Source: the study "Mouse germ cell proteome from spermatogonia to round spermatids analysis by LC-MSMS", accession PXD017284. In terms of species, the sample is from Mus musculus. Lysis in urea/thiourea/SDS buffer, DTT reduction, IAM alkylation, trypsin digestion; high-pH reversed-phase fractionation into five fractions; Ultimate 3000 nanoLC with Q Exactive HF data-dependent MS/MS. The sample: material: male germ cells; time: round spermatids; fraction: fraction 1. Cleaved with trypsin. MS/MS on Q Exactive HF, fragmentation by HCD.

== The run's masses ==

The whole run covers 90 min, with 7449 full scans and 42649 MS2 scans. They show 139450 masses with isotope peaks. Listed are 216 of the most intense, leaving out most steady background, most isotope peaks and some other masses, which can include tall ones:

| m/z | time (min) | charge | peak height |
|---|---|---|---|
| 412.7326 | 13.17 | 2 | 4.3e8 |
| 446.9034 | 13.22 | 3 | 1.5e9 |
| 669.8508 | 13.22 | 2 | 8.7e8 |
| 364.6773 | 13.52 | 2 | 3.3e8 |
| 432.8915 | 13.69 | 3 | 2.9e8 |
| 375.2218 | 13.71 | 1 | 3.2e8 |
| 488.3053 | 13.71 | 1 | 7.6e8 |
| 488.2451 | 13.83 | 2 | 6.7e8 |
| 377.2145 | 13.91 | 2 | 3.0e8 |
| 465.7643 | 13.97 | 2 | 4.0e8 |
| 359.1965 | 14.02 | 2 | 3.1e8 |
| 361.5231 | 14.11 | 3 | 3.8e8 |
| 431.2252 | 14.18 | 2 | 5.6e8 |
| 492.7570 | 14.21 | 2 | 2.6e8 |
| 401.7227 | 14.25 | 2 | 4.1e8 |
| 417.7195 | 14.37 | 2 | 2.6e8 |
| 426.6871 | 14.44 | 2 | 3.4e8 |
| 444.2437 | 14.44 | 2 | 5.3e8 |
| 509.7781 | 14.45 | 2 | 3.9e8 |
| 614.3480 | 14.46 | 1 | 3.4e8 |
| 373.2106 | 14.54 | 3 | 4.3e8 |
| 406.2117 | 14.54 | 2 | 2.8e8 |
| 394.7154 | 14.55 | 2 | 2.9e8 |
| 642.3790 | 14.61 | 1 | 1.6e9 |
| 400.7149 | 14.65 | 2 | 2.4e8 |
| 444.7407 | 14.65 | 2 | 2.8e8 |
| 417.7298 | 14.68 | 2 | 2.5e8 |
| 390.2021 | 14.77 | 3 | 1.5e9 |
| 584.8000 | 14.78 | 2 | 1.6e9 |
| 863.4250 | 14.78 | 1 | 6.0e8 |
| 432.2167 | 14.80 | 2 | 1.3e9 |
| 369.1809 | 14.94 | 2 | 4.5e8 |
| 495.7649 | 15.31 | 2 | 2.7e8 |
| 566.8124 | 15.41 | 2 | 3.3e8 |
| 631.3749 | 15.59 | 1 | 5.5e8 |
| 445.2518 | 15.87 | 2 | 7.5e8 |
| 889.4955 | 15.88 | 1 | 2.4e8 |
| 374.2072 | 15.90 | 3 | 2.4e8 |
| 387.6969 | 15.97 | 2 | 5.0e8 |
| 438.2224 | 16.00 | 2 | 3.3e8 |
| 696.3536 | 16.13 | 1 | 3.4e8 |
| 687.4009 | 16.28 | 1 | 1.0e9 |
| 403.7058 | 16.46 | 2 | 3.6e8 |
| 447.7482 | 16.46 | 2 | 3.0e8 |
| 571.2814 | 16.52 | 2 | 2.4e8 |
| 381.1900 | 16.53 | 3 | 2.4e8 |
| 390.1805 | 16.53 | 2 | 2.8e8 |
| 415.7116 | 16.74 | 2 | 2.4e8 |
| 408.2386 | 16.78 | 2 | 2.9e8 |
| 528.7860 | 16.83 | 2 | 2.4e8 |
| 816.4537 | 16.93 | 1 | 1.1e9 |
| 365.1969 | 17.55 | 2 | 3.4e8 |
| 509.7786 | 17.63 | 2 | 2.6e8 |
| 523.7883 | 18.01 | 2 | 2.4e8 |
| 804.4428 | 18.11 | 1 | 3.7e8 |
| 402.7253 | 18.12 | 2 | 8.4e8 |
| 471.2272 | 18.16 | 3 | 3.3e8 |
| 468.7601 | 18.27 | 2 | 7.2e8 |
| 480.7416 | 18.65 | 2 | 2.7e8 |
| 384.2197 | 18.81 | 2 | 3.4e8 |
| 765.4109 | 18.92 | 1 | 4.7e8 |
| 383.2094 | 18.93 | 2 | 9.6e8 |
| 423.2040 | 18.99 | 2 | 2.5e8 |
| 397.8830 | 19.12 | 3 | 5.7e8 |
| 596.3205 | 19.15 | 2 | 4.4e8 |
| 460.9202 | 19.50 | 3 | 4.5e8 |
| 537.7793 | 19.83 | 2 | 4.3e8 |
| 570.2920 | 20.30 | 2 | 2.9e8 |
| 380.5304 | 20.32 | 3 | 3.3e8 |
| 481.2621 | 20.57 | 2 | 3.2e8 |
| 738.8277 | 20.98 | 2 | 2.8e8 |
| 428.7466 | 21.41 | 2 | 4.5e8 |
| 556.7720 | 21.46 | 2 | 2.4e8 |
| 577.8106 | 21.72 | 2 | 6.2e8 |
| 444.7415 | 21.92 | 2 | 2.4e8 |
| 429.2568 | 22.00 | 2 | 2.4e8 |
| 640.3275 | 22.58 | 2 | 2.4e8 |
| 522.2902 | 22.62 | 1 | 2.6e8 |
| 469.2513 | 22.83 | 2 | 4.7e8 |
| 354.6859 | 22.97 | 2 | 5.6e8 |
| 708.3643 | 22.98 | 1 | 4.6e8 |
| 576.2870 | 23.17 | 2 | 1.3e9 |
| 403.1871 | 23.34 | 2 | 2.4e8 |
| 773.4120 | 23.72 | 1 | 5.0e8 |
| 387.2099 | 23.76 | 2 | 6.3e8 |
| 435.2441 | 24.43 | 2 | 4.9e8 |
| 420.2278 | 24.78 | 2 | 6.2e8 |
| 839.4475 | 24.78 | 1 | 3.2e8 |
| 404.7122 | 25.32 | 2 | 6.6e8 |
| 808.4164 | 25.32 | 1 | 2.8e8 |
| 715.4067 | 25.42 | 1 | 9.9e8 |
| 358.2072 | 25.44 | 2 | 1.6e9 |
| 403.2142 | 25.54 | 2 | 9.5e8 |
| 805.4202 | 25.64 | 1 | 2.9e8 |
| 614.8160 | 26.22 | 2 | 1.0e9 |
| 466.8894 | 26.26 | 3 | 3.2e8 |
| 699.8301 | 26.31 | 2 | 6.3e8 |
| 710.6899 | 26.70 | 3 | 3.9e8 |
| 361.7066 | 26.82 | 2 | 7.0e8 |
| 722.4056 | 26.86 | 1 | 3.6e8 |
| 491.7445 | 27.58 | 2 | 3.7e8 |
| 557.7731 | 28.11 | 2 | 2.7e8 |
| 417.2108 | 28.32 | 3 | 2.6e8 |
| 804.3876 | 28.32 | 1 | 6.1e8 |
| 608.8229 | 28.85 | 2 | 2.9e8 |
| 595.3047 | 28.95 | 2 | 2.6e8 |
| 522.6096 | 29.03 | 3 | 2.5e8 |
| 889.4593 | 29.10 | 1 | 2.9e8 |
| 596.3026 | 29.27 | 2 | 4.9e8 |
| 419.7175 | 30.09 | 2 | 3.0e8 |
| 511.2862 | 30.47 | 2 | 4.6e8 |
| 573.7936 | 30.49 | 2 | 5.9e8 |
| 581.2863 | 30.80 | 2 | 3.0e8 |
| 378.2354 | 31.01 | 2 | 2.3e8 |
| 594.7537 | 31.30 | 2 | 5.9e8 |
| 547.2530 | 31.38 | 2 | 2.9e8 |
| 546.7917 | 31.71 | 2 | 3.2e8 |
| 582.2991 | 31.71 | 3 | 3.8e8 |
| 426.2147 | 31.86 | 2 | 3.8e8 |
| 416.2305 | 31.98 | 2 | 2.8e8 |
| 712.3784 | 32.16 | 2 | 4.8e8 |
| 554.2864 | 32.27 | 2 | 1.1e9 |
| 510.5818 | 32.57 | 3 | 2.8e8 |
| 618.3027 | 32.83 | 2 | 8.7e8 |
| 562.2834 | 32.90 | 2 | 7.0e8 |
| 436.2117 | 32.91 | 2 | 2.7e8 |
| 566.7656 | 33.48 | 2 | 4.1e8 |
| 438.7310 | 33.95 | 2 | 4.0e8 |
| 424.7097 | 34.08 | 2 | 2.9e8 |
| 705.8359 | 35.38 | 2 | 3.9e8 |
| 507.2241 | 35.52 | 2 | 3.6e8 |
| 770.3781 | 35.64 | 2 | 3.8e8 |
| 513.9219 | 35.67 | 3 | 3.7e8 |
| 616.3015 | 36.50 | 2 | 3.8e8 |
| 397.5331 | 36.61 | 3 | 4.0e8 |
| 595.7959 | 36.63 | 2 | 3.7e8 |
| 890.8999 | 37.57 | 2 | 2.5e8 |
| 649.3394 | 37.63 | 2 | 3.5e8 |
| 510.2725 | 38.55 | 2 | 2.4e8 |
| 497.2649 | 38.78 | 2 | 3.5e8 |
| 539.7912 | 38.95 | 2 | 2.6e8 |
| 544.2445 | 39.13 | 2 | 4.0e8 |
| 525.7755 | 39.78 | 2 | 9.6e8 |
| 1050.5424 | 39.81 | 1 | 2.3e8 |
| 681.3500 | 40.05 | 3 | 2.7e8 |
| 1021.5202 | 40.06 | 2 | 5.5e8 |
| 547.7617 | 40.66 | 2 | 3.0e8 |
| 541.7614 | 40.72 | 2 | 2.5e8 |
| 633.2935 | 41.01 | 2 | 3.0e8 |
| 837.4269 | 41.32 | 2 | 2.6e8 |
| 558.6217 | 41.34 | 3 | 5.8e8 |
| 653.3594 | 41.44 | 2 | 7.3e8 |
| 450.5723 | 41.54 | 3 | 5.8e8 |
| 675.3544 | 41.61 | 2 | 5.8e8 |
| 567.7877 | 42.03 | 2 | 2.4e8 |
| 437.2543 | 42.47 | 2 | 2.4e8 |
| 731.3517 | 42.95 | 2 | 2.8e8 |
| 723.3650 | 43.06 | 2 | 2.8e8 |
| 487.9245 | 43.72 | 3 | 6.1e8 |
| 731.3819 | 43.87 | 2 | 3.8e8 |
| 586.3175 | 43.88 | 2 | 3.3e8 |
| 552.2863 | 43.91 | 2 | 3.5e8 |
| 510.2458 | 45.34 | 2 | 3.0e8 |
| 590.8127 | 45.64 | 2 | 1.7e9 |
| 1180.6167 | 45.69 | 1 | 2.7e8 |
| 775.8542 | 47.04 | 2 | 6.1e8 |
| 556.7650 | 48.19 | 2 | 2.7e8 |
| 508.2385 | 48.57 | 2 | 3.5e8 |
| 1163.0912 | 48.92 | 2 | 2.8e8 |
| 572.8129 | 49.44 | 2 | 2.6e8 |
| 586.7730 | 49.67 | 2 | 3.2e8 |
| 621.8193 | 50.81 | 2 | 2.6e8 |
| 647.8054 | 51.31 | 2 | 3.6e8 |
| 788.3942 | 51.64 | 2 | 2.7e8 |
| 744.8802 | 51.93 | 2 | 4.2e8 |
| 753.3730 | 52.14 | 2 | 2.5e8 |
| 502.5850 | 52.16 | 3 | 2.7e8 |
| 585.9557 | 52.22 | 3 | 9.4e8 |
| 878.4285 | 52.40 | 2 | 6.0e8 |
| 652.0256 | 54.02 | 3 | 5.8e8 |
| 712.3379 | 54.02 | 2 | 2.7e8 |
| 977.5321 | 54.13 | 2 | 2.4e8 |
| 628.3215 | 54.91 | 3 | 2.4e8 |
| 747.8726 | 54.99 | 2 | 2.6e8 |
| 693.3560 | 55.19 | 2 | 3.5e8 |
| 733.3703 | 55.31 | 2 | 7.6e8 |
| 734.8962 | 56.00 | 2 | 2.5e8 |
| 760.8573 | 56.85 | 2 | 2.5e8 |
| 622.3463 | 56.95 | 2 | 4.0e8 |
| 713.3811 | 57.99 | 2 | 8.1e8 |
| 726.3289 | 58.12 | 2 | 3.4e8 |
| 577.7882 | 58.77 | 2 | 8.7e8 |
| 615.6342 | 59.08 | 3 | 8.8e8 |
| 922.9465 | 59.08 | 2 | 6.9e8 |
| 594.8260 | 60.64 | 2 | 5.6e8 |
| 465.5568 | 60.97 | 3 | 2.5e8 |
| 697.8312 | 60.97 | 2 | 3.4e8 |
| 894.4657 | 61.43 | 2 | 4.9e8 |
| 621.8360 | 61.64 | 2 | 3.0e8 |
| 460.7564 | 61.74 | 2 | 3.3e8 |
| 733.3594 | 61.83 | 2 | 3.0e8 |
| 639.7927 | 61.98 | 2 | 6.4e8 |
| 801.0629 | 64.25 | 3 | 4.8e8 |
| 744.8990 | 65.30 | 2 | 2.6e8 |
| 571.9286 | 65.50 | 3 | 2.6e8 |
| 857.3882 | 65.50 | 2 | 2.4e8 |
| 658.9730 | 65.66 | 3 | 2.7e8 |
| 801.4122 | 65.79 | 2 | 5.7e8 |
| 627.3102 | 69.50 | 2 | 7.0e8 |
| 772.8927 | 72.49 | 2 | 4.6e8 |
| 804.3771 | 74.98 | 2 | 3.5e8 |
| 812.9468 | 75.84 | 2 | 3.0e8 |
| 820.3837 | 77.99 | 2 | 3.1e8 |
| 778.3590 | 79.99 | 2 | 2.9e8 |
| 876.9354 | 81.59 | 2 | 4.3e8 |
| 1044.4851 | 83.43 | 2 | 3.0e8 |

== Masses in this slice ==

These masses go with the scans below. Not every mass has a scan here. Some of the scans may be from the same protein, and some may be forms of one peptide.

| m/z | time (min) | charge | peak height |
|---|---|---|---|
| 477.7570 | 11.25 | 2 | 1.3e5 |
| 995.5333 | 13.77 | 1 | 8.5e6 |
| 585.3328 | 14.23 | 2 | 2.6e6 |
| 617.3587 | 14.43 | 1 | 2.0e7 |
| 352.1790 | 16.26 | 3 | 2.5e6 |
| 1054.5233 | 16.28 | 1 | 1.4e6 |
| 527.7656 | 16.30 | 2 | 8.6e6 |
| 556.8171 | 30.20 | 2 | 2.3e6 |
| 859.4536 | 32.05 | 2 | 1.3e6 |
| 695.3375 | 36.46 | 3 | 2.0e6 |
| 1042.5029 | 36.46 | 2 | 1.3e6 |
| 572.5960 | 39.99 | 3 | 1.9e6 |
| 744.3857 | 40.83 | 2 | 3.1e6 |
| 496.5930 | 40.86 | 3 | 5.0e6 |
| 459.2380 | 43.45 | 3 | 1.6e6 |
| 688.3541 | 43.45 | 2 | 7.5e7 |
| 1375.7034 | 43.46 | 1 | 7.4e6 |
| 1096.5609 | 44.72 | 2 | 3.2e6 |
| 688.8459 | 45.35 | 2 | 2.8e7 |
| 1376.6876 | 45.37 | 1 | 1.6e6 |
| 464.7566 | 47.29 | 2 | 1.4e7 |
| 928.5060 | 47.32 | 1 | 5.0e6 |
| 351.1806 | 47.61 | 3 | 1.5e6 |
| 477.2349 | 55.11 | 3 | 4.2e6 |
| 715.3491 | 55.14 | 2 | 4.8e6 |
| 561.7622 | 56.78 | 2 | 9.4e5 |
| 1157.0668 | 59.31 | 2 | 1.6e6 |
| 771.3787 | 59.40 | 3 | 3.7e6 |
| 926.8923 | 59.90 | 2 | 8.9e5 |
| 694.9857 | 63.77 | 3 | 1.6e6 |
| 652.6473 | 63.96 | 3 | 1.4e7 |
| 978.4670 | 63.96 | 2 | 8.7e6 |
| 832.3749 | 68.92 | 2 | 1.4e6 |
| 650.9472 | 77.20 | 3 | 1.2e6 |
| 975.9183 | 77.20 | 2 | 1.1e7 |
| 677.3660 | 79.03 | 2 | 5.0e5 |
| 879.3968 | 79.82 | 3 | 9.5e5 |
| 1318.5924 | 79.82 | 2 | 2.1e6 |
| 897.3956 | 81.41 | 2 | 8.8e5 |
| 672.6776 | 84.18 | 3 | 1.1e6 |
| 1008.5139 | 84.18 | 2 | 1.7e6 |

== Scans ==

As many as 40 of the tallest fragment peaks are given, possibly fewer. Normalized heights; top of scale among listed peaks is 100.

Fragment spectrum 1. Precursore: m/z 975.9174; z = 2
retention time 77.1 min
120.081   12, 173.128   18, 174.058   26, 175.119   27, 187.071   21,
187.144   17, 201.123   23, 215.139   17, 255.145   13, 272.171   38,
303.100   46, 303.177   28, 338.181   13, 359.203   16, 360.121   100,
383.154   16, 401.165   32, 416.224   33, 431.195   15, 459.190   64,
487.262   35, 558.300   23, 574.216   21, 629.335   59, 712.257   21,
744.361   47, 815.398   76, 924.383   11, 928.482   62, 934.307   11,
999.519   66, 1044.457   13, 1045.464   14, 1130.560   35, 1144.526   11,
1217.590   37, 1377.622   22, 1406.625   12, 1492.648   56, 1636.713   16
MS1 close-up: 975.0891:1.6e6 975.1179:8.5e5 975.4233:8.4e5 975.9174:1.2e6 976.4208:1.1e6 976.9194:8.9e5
Annotation: 175.119 [y1], 272.171 [y2], 359.203 [y3], 416.224 [y4], 487.262 [y5], 558.300 [y6], 629.335 [y7], 744.361 [y8], 815.398 [y9], 928.482 [y10], 999.519 [y11], 1130.560 [y12], 1217.590 [y13], 1377.622 [y14], 1492.648 [y15], 174.058 [b1], 303.100 [b2], 360.121 [b3], 459.190 [b4], 574.216 [b5], 255.145 [y2-NH3], 934.307 [b8-H2O], 431.195 [a4], 187.071 [internal EG], 401.165 [internal EGVD]
Best match: [Acetyl]-MEGVDC[Carbamidomethyl]SMALADAAAGSPR, 99%
From: Tubulin-specific chaperone C (Tbcc, Q8VCN9)

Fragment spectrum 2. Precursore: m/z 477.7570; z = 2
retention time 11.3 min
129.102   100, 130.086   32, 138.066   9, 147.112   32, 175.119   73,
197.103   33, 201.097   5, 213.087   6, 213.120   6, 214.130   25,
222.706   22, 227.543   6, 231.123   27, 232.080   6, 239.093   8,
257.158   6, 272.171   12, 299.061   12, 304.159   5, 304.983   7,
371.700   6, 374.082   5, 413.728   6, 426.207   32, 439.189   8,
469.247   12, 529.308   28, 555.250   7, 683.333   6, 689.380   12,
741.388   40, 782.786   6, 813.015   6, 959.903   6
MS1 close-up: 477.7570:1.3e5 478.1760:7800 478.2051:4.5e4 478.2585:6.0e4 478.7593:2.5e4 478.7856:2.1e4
Annotation: 175.119 [y1], 272.171 [y2], 529.308 [y4], 741.388 [y6], 214.130 [b2], 426.207 [b4], 555.250 [b5], 197.103 [b2-NH3], 469.247 [p-NH3++], 213.087 [internal PD]
Best match: GRPDEKPR, 99%
From: Hepatoma-derived growth factor-related protein 2 (Hdgfl2, Q3UMU9)

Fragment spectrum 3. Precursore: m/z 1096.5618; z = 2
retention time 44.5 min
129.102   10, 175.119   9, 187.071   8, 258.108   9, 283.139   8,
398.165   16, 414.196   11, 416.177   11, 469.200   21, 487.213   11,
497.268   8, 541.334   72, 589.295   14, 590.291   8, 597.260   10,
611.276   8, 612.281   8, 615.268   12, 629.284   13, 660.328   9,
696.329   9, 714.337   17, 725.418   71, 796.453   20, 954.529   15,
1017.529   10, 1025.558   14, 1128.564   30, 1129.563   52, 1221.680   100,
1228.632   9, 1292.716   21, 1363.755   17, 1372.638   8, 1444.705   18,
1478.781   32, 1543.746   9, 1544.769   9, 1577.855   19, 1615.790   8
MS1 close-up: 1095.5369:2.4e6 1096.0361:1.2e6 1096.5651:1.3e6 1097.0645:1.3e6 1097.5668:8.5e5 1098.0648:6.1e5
Annotation: 541.334 [y5], 725.418 [y7], 796.453 [y8], 954.529 [y10], 1025.558 [y11], 1221.680 [y13], 1292.716 [y14], 1363.755 [y15], 1478.781 [y16], 1577.855 [y17], 187.071 [b2], 258.108 [b3], 416.177 [b5], 487.213 [b6], 615.268 [b7], 714.337 [b8], 129.102 [y1-H2O], 398.165 [b5-H2O], 469.200 [b6-H2O], 597.260 [b7-H2O], 696.329 [b8-H2O], 414.196 [internal AQVD], 497.268 [internal PVASAA]
Best match: DAAGTAQVDAAPVASAAPSPPVTK, 99%
From: a variant or close relative of Tubulin-specific chaperone C (Tbcc, Q8VCN9)

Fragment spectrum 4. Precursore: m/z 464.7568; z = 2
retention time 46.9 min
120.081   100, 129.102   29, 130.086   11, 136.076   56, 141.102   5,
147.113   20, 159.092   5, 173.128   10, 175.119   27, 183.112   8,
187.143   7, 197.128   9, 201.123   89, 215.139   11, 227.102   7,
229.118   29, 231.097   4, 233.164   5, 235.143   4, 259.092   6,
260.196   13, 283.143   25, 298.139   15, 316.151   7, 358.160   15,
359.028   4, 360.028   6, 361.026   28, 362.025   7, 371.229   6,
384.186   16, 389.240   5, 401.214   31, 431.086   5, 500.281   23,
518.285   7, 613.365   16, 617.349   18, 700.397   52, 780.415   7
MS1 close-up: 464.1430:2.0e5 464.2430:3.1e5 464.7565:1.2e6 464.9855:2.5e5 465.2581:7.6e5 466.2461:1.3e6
Annotation: 175.119 [y1], 401.214 [y3], 500.281 [y4], 613.365 [y5], 700.397 [y6], 229.118 [b2], 316.151 [b3], 384.186 [y3-NH3], 298.139 [b3-H2O], 201.123 [a2], 197.128 [internal VP], 227.102 [internal PE]
Best match: DLSLVPER, 99%
From: Tubulin-specific chaperone C (Tbcc, Q8VCN9)

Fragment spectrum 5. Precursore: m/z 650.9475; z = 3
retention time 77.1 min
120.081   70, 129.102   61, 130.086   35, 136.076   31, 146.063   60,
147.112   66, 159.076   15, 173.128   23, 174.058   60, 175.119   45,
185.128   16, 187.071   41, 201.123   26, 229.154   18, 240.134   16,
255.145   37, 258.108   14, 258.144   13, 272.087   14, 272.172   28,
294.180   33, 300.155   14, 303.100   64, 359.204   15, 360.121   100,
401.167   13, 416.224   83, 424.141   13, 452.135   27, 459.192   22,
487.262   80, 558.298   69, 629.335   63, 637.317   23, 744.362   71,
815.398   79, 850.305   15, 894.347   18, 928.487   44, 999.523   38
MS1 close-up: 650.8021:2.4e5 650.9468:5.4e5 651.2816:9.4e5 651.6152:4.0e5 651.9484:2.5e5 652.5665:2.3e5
The same neutral mass as scan 1, in a different charge state and at about the same time. Recurring here: scan 1's y4, y5, y6, y7, y8, y9, y10 and y11.
Annotation: 175.119 [y1], 272.172 [y2], 359.204 [y3], 416.224 [y4], 487.262 [y5], 558.298 [y6], 629.335 [y7], 744.362 [y8], 815.398 [y9], 928.487 [y10], 999.523 [y11], 174.058 [b1], 303.100 [b2], 360.121 [b3], 459.192 [b4], 255.145 [y2-NH3], 146.063 [a1], 159.076 [internal EG-CO], 185.128 [internal AL], 187.071 [internal EG], 258.108 [internal ADA], 300.155 [internal LAD], 401.167 [internal EGVD]
Best match: [Acetyl]-MEGVDC[Carbamidomethyl]SMALADAAAGSPR, 99%
From: Tubulin-specific chaperone C (Tbcc, Q8VCN9)

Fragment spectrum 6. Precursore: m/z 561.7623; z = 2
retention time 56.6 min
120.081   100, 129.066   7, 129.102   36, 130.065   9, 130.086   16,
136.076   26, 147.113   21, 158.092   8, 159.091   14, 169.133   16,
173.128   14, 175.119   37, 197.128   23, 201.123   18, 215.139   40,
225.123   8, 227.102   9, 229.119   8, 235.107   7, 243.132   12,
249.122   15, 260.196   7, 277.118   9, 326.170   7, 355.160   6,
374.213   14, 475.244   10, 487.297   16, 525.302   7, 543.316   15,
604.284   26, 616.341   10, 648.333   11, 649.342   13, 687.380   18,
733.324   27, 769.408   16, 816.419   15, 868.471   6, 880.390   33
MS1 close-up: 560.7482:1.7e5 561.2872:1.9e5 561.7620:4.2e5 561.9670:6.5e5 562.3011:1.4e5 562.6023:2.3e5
Annotation: 175.119 [y1], 475.244 [y3], 604.284 [y4], 733.324 [y5], 880.390 [y6], 243.132 [b2], 158.092 [y1-NH3], 225.123 [b2-H2O], 215.139 [a2], 249.122 [internal FE-CO], 277.118 [internal FE], 120.081 [immonium F], 159.091 [immonium W]
Best match: ELFEENWR, 99%
From: Protein TASOR (Tasor, Q69ZR9)

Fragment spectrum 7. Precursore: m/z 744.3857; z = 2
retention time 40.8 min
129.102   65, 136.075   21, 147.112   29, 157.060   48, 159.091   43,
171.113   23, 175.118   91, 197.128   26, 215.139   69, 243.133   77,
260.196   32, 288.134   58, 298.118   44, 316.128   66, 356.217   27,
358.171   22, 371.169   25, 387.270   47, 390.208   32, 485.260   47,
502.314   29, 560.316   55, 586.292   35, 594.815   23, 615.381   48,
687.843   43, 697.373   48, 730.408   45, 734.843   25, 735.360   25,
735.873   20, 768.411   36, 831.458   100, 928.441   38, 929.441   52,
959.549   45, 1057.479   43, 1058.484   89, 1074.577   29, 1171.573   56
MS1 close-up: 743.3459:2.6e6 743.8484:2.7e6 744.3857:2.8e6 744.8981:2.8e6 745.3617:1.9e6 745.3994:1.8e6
Annotation: 175.118 [y1], 387.270 [y3], 615.381 [y5], 730.408 [y6], 831.458 [y7], 959.549 [y8], 1074.577 [y9], 594.815 [y10++], 687.843 [y12++], 171.113 [b2], 371.169 [b7-NH3++], 735.873 [p-NH3++], 358.171 [internal NDK]
Best match: LGENDKTDLDVIR, 99%
From: Protein FRA10AC1 homolog (Fra10ac1, Q8BP78)
Further peaks fit a co-eluting peptide: EWIEC[Carbamidomethyl]AHGIGGTR/2 at m/z 743.35, with 316.128 [b2], 390.208 [y4], 560.316 [y6], 697.373 [y7], 768.411 [y8], 928.441 [y9], 1057.479 [y10]

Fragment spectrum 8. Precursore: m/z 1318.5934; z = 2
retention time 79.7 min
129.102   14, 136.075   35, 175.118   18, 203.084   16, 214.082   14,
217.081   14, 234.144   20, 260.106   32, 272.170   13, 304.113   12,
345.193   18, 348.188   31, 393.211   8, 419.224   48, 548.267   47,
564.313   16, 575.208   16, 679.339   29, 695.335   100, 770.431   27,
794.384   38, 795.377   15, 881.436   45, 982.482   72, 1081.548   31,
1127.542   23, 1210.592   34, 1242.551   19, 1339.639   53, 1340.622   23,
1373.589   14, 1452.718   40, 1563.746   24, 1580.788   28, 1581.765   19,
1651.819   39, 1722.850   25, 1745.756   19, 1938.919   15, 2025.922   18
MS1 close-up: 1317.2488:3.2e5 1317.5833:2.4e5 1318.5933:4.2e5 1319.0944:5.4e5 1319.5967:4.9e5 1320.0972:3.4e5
Annotation: 234.144 [y2], 348.188 [y3], 419.224 [y4], 548.267 [y5], 695.335 [y6], 881.436 [y8], 982.482 [y9], 1081.548 [y10], 1210.592 [y11], 1339.639 [y12], 1452.718 [y13], 1580.788 [y14], 1651.819 [y15], 1722.850 [y16], 1938.919 [y18], 129.102 [y1-H2O], 1563.746 [y14-NH3], 214.082 [b3-H2O], 217.081 [internal SE], 304.113 [internal SES], 136.075 [immonium Y]
Best match: GSSYSESSEAAQLEEVTSVFEANSK, 99%
From: Wings apart-like protein homolog (Wapl, Q65Z40)

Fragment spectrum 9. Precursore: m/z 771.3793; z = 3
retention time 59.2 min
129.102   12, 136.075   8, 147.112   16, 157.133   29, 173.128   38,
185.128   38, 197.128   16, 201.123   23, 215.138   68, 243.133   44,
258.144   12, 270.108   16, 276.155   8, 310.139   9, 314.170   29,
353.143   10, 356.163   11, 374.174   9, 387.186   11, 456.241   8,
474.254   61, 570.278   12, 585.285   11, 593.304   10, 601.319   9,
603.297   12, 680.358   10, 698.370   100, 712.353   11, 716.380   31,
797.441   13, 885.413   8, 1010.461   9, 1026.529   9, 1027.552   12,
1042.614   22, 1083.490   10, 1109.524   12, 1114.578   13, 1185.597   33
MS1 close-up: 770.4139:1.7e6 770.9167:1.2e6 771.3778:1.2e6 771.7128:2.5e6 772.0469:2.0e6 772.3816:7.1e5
Annotation: 147.112 [y1], 276.155 [y2], 474.254 [y4], 603.297 [y5], 716.380 [y6], 1185.597 [y11], 593.304 [y11++], 243.133 [b2], 374.174 [b3], 129.102 [y1-H2O], 258.144 [y2-H2O], 456.241 [y4-H2O], 585.285 [y5-H2O], 698.370 [y6-H2O], 797.441 [y7-H2O], 356.163 [b3-H2O], 1010.461 [b9-H2O], 1109.524 [b10-H2O], 215.138 [a2], 173.128 [internal TV-CO], 197.128 [internal VP], 201.123 [internal TV], 270.108 [internal PGD]
Best match: ELMLTSDHTVPGDTVLEPTEK, 90%
From: Protein TASOR (Tasor, Q69ZR9)

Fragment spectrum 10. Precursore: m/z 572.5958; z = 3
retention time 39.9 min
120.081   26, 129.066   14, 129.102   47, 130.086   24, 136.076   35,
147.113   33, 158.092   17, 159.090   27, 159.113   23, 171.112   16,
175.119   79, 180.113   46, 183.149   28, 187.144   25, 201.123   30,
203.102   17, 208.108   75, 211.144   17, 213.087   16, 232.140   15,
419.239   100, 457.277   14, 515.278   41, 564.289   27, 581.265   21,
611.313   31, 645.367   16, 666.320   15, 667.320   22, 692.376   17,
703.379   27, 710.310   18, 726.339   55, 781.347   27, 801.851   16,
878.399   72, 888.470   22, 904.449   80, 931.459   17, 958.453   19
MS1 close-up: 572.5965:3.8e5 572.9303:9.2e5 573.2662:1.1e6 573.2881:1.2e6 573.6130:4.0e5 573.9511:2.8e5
Annotation: 175.119 [y1], 692.376 [y5], 904.449 [y7], 801.851 [y13++], 171.112 [b2], 158.092 [y1-NH3], 120.081 [immonium F]
Best match: LGNTEC[Carbamidomethyl]HPDQFLER, 85%
From: Protein TASOR (Tasor, Q69ZR9)

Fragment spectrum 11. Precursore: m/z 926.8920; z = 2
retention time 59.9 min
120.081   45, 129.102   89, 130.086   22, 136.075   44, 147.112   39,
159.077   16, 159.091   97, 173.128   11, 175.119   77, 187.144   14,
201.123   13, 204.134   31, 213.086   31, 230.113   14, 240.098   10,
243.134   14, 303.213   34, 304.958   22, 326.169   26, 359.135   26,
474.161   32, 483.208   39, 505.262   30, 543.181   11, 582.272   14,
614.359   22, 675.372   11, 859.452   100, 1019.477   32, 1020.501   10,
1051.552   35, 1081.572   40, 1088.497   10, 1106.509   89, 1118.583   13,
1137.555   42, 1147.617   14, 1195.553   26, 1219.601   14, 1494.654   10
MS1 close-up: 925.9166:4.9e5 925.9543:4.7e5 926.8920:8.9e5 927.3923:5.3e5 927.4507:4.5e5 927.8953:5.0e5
Annotation: 147.112 [y1], 204.134 [y2], 505.262 [y5], 675.372 [y7], 859.452 [y9], 1019.477 [y10], 1106.509 [y11], 1219.601 [y12], 1494.654 [y14], 359.135 [b3], 474.161 [b4], 129.102 [y1-H2O], 130.086 [y1-NH3], 1088.497 [y11-H2O], 173.128 [internal IS-CO], 201.123 [internal IS], 159.091 [immonium W]
Best match: DGWDC[Carbamidomethyl]ISC[Carbamidomethyl]PSGLTAEGK, 99%
From: Meckelin (Tmem67, Q8BR76)

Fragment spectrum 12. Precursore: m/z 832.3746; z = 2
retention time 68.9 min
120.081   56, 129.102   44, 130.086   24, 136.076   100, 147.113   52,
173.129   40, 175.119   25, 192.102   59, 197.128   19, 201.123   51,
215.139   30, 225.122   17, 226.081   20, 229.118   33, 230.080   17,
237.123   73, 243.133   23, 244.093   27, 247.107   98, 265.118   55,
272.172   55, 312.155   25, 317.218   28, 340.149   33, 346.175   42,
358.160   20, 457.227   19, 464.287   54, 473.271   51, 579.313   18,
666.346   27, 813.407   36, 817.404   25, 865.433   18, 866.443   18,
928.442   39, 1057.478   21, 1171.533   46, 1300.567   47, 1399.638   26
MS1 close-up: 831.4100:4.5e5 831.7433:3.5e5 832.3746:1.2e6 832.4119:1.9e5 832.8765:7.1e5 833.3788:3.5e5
Annotation: 147.113 [y1], 317.218 [y3], 464.287 [y4], 579.313 [y5], 666.346 [y6], 813.407 [y7], 928.442 [y8], 1057.478 [y9], 1171.533 [y10], 1300.567 [y11], 1399.638 [y12], 265.118 [b2], 129.102 [y1-H2O], 130.086 [y1-NH3], 247.107 [b2-H2O], 346.175 [b3-H2O], 237.123 [a2], 173.129 [internal TV-CO], 201.123 [internal TV], 226.081 [internal EN-H2O], 229.118 [internal VE], 244.093 [internal EN], 120.081 [immonium F], 136.076 [immonium Y]
Best match: YTVENEDFSDFGLK, 99%
From: Polycystin-2-like protein 2 (Pkd2l2, Q9JLG4)

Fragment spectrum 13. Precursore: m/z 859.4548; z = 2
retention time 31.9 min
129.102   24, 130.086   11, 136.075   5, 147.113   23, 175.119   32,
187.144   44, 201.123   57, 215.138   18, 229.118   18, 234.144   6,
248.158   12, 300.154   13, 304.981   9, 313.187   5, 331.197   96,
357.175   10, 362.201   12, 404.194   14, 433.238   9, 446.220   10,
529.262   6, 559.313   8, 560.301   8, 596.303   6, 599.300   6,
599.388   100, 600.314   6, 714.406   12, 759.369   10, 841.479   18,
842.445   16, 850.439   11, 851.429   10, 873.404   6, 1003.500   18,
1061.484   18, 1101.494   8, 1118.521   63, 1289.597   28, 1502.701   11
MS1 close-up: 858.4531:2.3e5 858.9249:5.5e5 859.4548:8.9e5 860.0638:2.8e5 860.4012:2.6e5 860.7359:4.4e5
Annotation: 175.119 [y1], 599.388 [y5], 714.406 [y6], 1003.500 [b9], 1118.521 [b10], 1101.494 [b10-NH3], 850.439 [p-NH3++]
Best match: RVPEHTPADDPTLLR with an M+1 precursor, 55%
From: Translation initiation factor eIF2B subunit delta (Eif2b4, Q61749), if the peptide is right

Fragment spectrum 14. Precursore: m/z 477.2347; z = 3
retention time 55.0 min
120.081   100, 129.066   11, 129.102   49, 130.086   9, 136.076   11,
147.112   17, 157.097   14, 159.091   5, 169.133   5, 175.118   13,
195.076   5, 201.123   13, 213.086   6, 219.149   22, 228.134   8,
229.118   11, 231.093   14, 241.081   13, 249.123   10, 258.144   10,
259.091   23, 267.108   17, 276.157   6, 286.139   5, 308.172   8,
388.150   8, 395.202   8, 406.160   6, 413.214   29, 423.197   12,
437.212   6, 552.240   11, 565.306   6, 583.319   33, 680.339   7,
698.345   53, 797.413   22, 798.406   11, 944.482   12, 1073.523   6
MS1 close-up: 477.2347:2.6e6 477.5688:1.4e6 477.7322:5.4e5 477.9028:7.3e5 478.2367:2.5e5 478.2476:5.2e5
Annotation: 147.112 [y1], 276.157 [y2], 413.214 [y3], 583.319 [y5], 698.345 [y6], 797.413 [y7], 944.482 [y8], 1073.523 [y9], 129.066 [b2], 228.134 [b3], 129.102 [y1-H2O], 130.086 [y1-NH3], 258.144 [y2-H2O], 395.202 [y3-H2O], 565.306 [y5-H2O], 680.339 [y6-H2O], 157.097 [internal GV], 201.123 [internal VE-CO], 229.118 [internal VE], 241.081 [internal EE-H2O], 259.091 [internal EE], 267.108 [internal HE], 286.139 [internal GVE], 308.172 [internal GLH], 388.150 [internal EEF-H2O], 406.160 [internal EEF], 423.197 [internal DGLH], 437.212 [internal GLHE], 120.081 [immonium F]
Best match: AGVEEFVDGLHEK, 99%
From: Protein TASOR (Tasor, Q69ZR9)

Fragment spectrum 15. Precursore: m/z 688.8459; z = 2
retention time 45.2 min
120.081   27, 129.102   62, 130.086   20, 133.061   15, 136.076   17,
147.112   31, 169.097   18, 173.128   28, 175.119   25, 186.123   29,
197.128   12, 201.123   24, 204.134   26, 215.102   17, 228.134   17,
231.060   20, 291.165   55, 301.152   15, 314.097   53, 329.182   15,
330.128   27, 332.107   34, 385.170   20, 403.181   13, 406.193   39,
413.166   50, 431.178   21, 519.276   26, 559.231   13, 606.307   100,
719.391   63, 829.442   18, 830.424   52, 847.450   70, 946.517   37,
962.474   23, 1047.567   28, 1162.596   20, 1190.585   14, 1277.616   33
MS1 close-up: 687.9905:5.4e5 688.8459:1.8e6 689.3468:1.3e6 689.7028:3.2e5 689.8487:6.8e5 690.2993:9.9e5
Annotation: 147.112 [y1], 204.134 [y2], 291.165 [y3], 406.193 [y4], 519.276 [y5], 606.307 [y6], 719.391 [y7], 847.450 [y8], 946.517 [y9], 1047.567 [y10], 1162.596 [y11], 1277.616 [y12], 215.102 [b2], 330.128 [b3], 431.178 [b4], 129.102 [y1-H2O], 130.086 [y1-NH3], 186.123 [y2-H2O], 829.442 [y8-H2O], 830.424 [y8-NH3], 413.166 [b4-H2O], 403.181 [a4], 173.128 [internal TV-CO], 201.123 [internal TV], 228.134 [internal VQ], 231.060 [internal N[Deamidated]D], 314.097 [internal N[Deamidated]DT-H2O], 329.182 [internal TVQ], 332.107 [internal N[Deamidated]DT]
Best match: VN[Deamidated]DTVQISLDSGK, 99%
From: a variant or close relative of Small ribosomal subunit protein eS4 (Rps4x, P62702)

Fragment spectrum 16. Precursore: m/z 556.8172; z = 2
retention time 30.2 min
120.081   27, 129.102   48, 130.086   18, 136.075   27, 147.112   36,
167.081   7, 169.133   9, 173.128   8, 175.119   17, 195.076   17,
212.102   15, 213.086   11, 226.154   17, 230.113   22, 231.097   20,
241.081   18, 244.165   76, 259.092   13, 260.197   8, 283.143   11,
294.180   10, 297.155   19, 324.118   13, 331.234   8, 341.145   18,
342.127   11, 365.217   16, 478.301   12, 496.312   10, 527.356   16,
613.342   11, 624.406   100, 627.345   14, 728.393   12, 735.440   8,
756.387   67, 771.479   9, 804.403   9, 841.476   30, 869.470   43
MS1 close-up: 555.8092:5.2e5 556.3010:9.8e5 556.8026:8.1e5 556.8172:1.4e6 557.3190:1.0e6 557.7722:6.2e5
Annotation: 147.112 [y1], 244.165 [y2], 627.345 [b5], 756.387 [b6], 869.470 [b7], 129.102 [y1-H2O], 130.086 [y1-NH3], 226.154 [y2-H2O], 728.393 [a6], 841.476 [a7]
Best match: RLVEEELPK, 98%
From: HIRA-interacting protein 3 (Hirip3, Q8BLH7)

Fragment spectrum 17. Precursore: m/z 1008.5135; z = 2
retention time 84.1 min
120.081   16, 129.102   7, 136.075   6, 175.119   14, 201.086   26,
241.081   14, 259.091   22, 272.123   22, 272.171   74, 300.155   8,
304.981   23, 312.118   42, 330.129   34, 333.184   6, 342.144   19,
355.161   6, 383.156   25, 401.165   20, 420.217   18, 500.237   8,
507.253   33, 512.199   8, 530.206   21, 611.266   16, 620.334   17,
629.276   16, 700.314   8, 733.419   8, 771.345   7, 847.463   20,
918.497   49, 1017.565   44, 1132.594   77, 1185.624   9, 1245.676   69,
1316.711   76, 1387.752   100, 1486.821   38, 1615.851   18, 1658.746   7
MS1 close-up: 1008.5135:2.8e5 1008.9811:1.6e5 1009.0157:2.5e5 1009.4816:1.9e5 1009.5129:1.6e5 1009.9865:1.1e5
Annotation: 175.119 [y1], 333.184 [y3], 420.217 [y4], 507.253 [y5], 620.334 [y6], 733.419 [y7], 847.463 [y8], 918.497 [y9], 1017.565 [y10], 1132.594 [y11], 1245.676 [y12], 1316.711 [y13], 1387.752 [y14], 1486.821 [y15], 1615.851 [y16], 259.091 [b2], 330.129 [b3], 401.165 [b4], 530.206 [b5], 629.276 [b6], 700.314 [b7], 771.345 [b8], 241.081 [b2-H2O], 312.118 [b3-H2O], 383.156 [b4-H2O], 512.199 [b5-H2O], 611.266 [b6-H2O], 201.086 [internal EA], 272.123 [internal EAA], 300.155 [internal AEV]
Best match: EEAAEVAALDVANIISSTGR, 99%
From: HIRA-interacting protein 3 (Hirip3, Q8BLH7)

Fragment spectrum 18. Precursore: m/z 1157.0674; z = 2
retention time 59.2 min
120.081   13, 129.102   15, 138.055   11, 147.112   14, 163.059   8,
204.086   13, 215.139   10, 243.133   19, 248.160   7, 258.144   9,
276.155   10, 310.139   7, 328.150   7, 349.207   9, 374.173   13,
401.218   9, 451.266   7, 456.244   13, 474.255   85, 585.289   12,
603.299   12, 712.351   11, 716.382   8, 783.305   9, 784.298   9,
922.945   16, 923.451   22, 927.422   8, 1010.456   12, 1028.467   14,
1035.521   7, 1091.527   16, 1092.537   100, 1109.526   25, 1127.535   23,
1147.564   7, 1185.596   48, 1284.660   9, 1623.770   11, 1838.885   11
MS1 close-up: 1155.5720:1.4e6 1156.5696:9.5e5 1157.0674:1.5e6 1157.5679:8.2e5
Annotation: 147.112 [y1], 276.155 [y2], 474.255 [y4], 603.299 [y5], 716.382 [y6], 1185.596 [y11], 1284.660 [y12], 243.133 [b2], 374.173 [b3], 927.422 [b8], 1028.467 [b9], 1127.535 [b10], 1838.885 [b17], 129.102 [y1-H2O], 258.144 [y2-H2O], 456.244 [y4-H2O], 585.289 [y5-H2O], 1010.456 [b9-H2O], 1109.526 [b10-H2O], 215.139 [a2], 1147.564 [p-H2O++], 310.139 [internal EPT-H2O], 328.150 [internal EPT]
Best match: ELMLTSDHTVPGDTVLEPTEK with an M+1 precursor, 99%
From: Protein TASOR (Tasor, Q69ZR9)

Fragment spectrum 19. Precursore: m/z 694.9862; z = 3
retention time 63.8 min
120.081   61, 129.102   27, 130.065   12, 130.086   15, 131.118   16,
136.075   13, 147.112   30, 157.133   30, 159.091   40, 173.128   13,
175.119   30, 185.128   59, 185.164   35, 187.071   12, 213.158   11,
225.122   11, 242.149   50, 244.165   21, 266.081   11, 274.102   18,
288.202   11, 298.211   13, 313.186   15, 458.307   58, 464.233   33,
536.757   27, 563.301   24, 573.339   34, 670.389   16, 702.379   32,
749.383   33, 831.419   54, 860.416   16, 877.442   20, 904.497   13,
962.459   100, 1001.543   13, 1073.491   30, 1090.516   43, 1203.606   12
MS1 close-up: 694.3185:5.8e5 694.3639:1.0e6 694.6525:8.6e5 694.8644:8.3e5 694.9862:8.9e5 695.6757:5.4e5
Annotation: 147.112 [y1], 464.233 [y4], 563.301 [y5], 749.383 [y6], 877.442 [y7], 274.102 [b3], 129.102 [y1-H2O], 130.086 [y1-NH3], 860.416 [y7-NH3], 159.091 [immonium W]
Best match: SGEWQETSGEIQWVSTEK with an M+2 precursor, 90%
From: Wings apart-like protein homolog (Wapl, Q65Z40)

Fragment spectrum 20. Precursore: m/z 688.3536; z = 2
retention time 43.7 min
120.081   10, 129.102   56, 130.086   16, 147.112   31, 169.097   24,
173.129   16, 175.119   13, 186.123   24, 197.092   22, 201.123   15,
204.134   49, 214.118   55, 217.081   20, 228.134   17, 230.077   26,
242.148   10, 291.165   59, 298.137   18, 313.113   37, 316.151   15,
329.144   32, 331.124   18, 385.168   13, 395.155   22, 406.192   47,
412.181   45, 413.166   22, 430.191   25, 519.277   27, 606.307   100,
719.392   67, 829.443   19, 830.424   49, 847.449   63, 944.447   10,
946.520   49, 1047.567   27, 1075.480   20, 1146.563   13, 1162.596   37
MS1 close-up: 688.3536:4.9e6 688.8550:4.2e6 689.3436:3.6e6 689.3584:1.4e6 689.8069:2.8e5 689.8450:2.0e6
Against scan 15, the neutral mass is about 0.98 Da lighter. The peaks in common include scan 15's y4, y5, y6, y7, y8, y9, y10 and y11. Moved by the same mass: that scan's b2 to 214.118, b3 to 329.144, b4 to 430.191.
Annotation: 147.112 [y1], 204.134 [y2], 291.165 [y3], 406.192 [y4], 519.277 [y5], 606.307 [y6], 719.392 [y7], 847.449 [y8], 946.520 [y9], 1047.567 [y10], 1162.596 [y11], 214.118 [b2], 329.144 [b3], 430.191 [b4], 129.102 [y1-H2O], 130.086 [y1-NH3], 829.443 [y8-H2O], 830.424 [y8-NH3], 197.092 [b2-NH3], 412.181 [b4-H2O], 413.166 [b4-NH3], 186.123 [a2], 173.129 [internal TV-CO], 201.123 [internal TV], 217.081 [internal DT], 228.134 [internal VQ], 230.077 [internal ND], 242.148 [internal QI], 298.137 [internal DTV-H2O], 313.113 [internal NDT-H2O], 316.151 [internal DTV], 331.124 [internal NDT]
Best match: VNDTVQISLDSGK, 99%
From: a variant or close relative of Small ribosomal subunit protein eS4 (Rps4x, P62702)

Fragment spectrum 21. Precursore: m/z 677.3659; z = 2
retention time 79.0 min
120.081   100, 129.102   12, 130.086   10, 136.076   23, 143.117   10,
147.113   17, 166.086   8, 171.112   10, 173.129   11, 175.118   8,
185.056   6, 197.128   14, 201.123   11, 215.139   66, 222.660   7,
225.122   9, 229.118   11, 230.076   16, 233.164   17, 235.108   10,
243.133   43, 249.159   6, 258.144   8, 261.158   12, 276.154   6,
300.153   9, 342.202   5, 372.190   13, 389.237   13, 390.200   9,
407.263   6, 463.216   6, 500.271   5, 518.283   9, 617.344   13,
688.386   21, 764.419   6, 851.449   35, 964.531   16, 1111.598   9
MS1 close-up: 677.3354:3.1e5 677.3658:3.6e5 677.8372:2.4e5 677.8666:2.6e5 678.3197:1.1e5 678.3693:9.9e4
Annotation: 147.113 [y1], 276.154 [y2], 389.237 [y3], 518.283 [y4], 617.344 [y5], 688.386 [y6], 851.449 [y7], 964.531 [y8], 1111.598 [y9], 243.133 [b2], 390.200 [b3], 129.102 [y1-H2O], 130.086 [y1-NH3], 258.144 [y2-H2O], 500.271 [y4-H2O], 225.122 [b2-H2O], 372.190 [b3-H2O], 215.139 [a2], 143.117 [internal AV-CO], 171.112 [internal AV], 201.123 [internal VE-CO], 229.118 [internal VE], 233.164 [internal LF-CO], 235.108 [internal YA], 261.158 [internal LF], 300.153 [internal AVE], 342.202 [internal VEL], 463.216 [internal YAVE], 120.081 [immonium F], 136.076 [immonium Y]
Best match: ELFLYAVELEK, 99%
From: Polycystin-2-like protein 2 (Pkd2l2, Q9JLG4)

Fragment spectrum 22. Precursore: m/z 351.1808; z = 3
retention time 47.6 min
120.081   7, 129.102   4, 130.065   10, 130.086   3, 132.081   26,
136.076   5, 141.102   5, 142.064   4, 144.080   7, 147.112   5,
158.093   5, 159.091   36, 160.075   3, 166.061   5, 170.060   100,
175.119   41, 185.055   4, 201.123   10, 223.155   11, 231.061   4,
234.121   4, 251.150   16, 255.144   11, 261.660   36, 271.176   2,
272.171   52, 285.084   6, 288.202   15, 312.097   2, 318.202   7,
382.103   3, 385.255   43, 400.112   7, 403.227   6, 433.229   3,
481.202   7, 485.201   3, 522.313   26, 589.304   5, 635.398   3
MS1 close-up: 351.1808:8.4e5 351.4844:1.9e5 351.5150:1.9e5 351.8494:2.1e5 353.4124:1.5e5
Annotation: 175.119 [y1], 272.171 [y2], 385.255 [y3], 522.313 [y4], 261.660 [y4++], 635.398 [y5], 318.202 [y5++], 433.229 [y7++], 158.093 [y1-NH3], 255.144 [y2-NH3], 223.155 [internal IH-CO], 231.061 [internal DD], 251.150 [internal IH], 481.202 [internal DDIH], 159.091 [immonium W]
Best match: WDDIHLPR, 99%
From: Sperm-associated microtubule inner protein 10 (Spmip10, Q9D9I1)

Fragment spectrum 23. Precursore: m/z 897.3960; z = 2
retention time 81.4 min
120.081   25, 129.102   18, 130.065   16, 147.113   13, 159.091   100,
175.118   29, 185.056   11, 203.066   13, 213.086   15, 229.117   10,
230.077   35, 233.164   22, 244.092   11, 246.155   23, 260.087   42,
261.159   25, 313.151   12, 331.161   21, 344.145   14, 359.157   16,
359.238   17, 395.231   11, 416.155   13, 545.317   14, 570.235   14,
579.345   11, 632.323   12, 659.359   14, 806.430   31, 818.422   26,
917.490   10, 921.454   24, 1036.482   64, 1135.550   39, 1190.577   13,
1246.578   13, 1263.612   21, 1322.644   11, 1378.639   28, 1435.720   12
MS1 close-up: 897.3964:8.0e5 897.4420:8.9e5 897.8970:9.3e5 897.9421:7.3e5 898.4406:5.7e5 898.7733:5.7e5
Annotation: 175.118 [y1], 246.155 [y2], 359.238 [y3], 545.317 [y4], 659.359 [y5], 806.430 [y6], 921.454 [y7], 1036.482 [y8], 1135.550 [y9], 1263.612 [y10], 1378.639 [y11], 230.077 [b2], 416.155 [b3], 1246.578 [y10-NH3], 244.092 [internal DQ], 120.081 [immonium F], 159.091 [immonium W]
Best match: N[Deamidated]NWDQVDDFNWLAR, 50% / NN[Deamidated]WDQVDDFNWLAR, 50%
From: Tubulin-specific chaperone C (Tbcc, Q8VCN9)

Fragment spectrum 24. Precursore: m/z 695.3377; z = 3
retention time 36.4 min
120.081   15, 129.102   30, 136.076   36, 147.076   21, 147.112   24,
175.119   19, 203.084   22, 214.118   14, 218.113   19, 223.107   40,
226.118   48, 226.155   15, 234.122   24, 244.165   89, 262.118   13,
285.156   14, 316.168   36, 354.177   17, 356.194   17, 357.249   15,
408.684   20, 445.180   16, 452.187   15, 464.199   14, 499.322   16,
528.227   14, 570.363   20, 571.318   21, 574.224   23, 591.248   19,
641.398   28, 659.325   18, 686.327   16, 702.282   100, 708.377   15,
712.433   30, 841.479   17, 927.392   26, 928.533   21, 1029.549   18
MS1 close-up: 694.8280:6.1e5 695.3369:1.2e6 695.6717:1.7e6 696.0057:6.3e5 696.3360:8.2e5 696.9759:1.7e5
Annotation: 147.112 [y1], 244.165 [y2], 357.249 [y3], 499.322 [y5], 570.363 [y6], 641.398 [y7], 712.433 [y8], 841.479 [y9], 1029.549 [y11], 445.180 [b4], 574.224 [b5], 702.282 [b6], 927.392 [b8], 464.199 [b8++], 528.227 [b9++], 129.102 [y1-H2O], 226.155 [y2-H2O], 223.107 [a2], 214.118 [internal AAA], 226.118 [internal QP], 285.156 [internal AAAA], 354.177 [internal QPQ], 452.187 [internal GHEQ], 136.076 [immonium Y]
Best match: SYGHEQPQQTSEAAAAALPK, 99%
From: Protein TASOR (Tasor, Q69ZR9)

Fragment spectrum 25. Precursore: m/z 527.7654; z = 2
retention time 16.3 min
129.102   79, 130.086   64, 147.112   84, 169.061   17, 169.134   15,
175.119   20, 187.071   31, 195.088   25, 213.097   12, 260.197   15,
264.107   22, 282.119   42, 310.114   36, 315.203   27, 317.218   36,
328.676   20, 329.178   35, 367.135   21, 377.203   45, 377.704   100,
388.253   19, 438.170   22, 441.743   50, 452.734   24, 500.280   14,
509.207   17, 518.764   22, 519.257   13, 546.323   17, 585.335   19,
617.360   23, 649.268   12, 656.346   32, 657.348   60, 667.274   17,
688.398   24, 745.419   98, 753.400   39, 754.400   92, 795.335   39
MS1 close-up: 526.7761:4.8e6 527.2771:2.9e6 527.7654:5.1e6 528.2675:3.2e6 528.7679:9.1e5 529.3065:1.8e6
Annotation: 147.112 [y1], 260.197 [y2], 317.218 [y3], 388.253 [y4], 546.323 [y6], 617.360 [y7], 688.398 [y8], 745.419 [y9], 441.743 [y10++], 310.114 [b3], 367.135 [b4], 438.170 [b5], 509.207 [b6], 667.274 [b8], 795.335 [b10], 129.102 [y1-H2O], 130.086 [y1-NH3], 649.268 [b8-H2O], 282.119 [a3], 518.764 [p-H2O++], 519.257 [p-NH3++], 195.088 [internal GH]
Best match: N[Deamidated]GHGAASAAGLK, 98%
From: Ethanolamine-phosphate cytidylyltransferase (Pcyt2, Q922E4)

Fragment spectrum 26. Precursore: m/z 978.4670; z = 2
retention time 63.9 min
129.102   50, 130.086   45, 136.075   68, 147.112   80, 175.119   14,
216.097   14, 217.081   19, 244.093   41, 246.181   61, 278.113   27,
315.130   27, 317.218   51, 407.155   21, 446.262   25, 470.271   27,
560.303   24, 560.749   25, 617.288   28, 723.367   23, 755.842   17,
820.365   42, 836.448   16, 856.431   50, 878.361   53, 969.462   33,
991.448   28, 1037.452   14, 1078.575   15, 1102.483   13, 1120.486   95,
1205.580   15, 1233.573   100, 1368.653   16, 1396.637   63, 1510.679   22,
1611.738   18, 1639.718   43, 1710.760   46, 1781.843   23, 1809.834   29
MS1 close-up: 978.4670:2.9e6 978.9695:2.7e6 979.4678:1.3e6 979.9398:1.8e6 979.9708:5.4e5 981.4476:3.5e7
Annotation: 147.112 [y1], 246.181 [y2], 317.218 [y3], 446.262 [y4], 560.303 [y5], 723.367 [y6], 836.448 [y7], 1078.575 [y9], 856.431 [y14++], 878.361 [b7], 991.448 [b8], 1120.486 [b9], 560.749 [b9++], 1233.573 [b10], 617.288 [b10++], 1396.637 [b11], 1510.679 [b12], 755.842 [b12++], 1639.718 [b13], 820.365 [b13++], 1710.760 [b14], 1809.834 [b15], 129.102 [y1-H2O], 130.086 [y1-NH3], 1102.483 [b9-H2O], 217.081 [a2], 1205.580 [a10], 969.462 [p-H2O++], 216.097 [internal TN], 244.093 [internal NE], 278.113 [internal YN], 315.130 [internal NEA], 407.155 [internal YNE], 136.075 [immonium Y]
Best match: EDTNRFDLELYNEAVK, 99%
From: Replication protein A 14 kDa subunit (Rpa3, Q9CQ71)

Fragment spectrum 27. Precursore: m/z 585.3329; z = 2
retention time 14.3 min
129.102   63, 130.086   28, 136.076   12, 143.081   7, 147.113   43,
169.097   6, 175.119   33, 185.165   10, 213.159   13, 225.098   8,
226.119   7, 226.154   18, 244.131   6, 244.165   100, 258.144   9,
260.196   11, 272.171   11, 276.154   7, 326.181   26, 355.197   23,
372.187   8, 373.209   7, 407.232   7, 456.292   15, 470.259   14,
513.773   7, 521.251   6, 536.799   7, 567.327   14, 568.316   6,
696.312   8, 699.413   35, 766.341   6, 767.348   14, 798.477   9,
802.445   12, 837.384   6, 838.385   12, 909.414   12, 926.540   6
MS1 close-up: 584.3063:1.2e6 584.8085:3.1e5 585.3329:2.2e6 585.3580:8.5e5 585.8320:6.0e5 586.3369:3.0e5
Annotation: 175.119 [y1], 699.413 [y6], 798.477 [y7], 926.540 [y8], 244.131 [b2], 372.187 [b3], 226.119 [b2-H2O]
Best match: DKQVPLKADR, 98%
From: HIRA-interacting protein 3 (Hirip3, Q8BLH7)

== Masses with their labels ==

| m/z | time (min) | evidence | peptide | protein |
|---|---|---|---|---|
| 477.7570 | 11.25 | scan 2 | GRPDEKPR | Hdgfl2 |
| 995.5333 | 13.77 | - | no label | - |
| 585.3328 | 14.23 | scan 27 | DKQVPLKADR | Hirip3 |
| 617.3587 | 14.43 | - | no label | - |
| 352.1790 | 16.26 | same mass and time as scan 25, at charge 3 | N[Deamidated]GHGAASAAGLK | Pcyt2 |
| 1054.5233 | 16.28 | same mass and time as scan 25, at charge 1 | N[Deamidated]GHGAASAAGLK | Pcyt2 |
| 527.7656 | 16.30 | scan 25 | N[Deamidated]GHGAASAAGLK | Pcyt2 |
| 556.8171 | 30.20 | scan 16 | RLVEEELPK | Hirip3 |
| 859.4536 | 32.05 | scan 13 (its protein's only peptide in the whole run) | RVPEHTPADDPTLLR with an M+1 precursor (uncertain) | Eif2b4, if the peptide is right (rests on one peptide) |
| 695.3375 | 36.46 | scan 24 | SYGHEQPQQTSEAAAAALPK | Tasor |
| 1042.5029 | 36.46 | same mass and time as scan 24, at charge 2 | SYGHEQPQQTSEAAAAALPK | Tasor |
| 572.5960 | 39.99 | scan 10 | LGNTEC[Carbamidomethyl]HPDQFLER | Tasor |
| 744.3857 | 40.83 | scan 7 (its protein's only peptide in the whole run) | LGENDKTDLDVIR | Fra10ac1 (rests on one peptide) |
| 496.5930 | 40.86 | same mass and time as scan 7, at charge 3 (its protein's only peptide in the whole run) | LGENDKTDLDVIR | Fra10ac1 (rests on one peptide) |
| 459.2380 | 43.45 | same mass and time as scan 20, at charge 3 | VNDTVQISLDSGK | a variant or close relative of Rps4x |
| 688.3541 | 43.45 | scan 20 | VNDTVQISLDSGK | a variant or close relative of Rps4x |
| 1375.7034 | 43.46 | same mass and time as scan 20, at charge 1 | VNDTVQISLDSGK | a variant or close relative of Rps4x |
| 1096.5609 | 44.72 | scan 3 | DAAGTAQVDAAPVASAAPSPPVTK | a variant or close relative of Tbcc |
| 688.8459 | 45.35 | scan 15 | VN[Deamidated]DTVQISLDSGK | a variant or close relative of Rps4x |
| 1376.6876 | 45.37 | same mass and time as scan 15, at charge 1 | VN[Deamidated]DTVQISLDSGK | a variant or close relative of Rps4x |
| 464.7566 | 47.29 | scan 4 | DLSLVPER | Tbcc |
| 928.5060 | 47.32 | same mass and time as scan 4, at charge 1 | DLSLVPER | Tbcc |
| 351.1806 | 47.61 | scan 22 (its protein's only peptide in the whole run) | WDDIHLPR | Spmip10 (rests on one peptide) |
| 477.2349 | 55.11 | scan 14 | AGVEEFVDGLHEK | Tasor |
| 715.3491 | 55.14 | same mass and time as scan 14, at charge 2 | AGVEEFVDGLHEK | Tasor |
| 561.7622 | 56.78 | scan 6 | ELFEENWR | Tasor |
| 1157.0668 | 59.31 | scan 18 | ELMLTSDHTVPGDTVLEPTEK with an M+1 precursor | Tasor |
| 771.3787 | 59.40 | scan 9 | ELMLTSDHTVPGDTVLEPTEK | Tasor |
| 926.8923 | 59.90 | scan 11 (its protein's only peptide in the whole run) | DGWDC[Carbamidomethyl]ISC[Carbamidomethyl]PSGLTAEGK | Tmem67 (rests on one peptide) |
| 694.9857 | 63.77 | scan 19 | SGEWQETSGEIQWVSTEK with an M+2 precursor | Wapl |
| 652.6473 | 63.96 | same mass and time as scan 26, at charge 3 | EDTNRFDLELYNEAVK | Rpa3 |
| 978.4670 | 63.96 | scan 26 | EDTNRFDLELYNEAVK | Rpa3 |
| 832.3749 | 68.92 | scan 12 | YTVENEDFSDFGLK | Pkd2l2 |
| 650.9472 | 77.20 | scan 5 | [Acetyl]-MEGVDC[Carbamidomethyl]SMALADAAAGSPR | Tbcc |
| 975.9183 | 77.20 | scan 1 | [Acetyl]-MEGVDC[Carbamidomethyl]SMALADAAAGSPR | Tbcc |
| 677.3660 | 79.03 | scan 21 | ELFLYAVELEK | Pkd2l2 |
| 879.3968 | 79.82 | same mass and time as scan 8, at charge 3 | GSSYSESSEAAQLEEVTSVFEANSK | Wapl |
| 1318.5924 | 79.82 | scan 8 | GSSYSESSEAAQLEEVTSVFEANSK | Wapl |
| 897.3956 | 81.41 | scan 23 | N[Deamidated]NWDQVDDFNWLAR (site uncertain) | Tbcc |
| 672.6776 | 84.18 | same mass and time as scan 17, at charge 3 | EEAAEVAALDVANIISSTGR | Hirip3 |
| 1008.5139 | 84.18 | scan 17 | EEAAEVAALDVANIISSTGR | Hirip3 |

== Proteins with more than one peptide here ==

- Scans 1, 3, 4, 5 and 23: 4 peptides of Tubulin-specific chaperone C (Tbcc, Q8VCN9) or of its close relatives.
- Scans 6, 9, 10, 14, 18 and 24: 5 peptides of Protein TASOR (Tasor, Q69ZR9). These scans cover residues 63-82, 616-623, 1027-1039, 1123-1143 and 1210-1223 of its 1610 residues.
- Scans 8 and 19: 2 peptides of Wings apart-like protein homolog (Wapl, Q65Z40). These scans cover residues 94-118 and 1079-1096 of its 1200 residues.
- Scans 12 and 21: 2 peptides of Polycystin-2-like protein 2 (Pkd2l2, Q9JLG4). These scans cover residues 158-171 and 594-604 of its 621 residues.
- Scans 16, 17 and 27: 3 peptides of HIRA-interacting protein 3 (Hirip3, Q8BLH7). These scans cover residues 52-60, 189-198 and 530-549 of its 601 residues.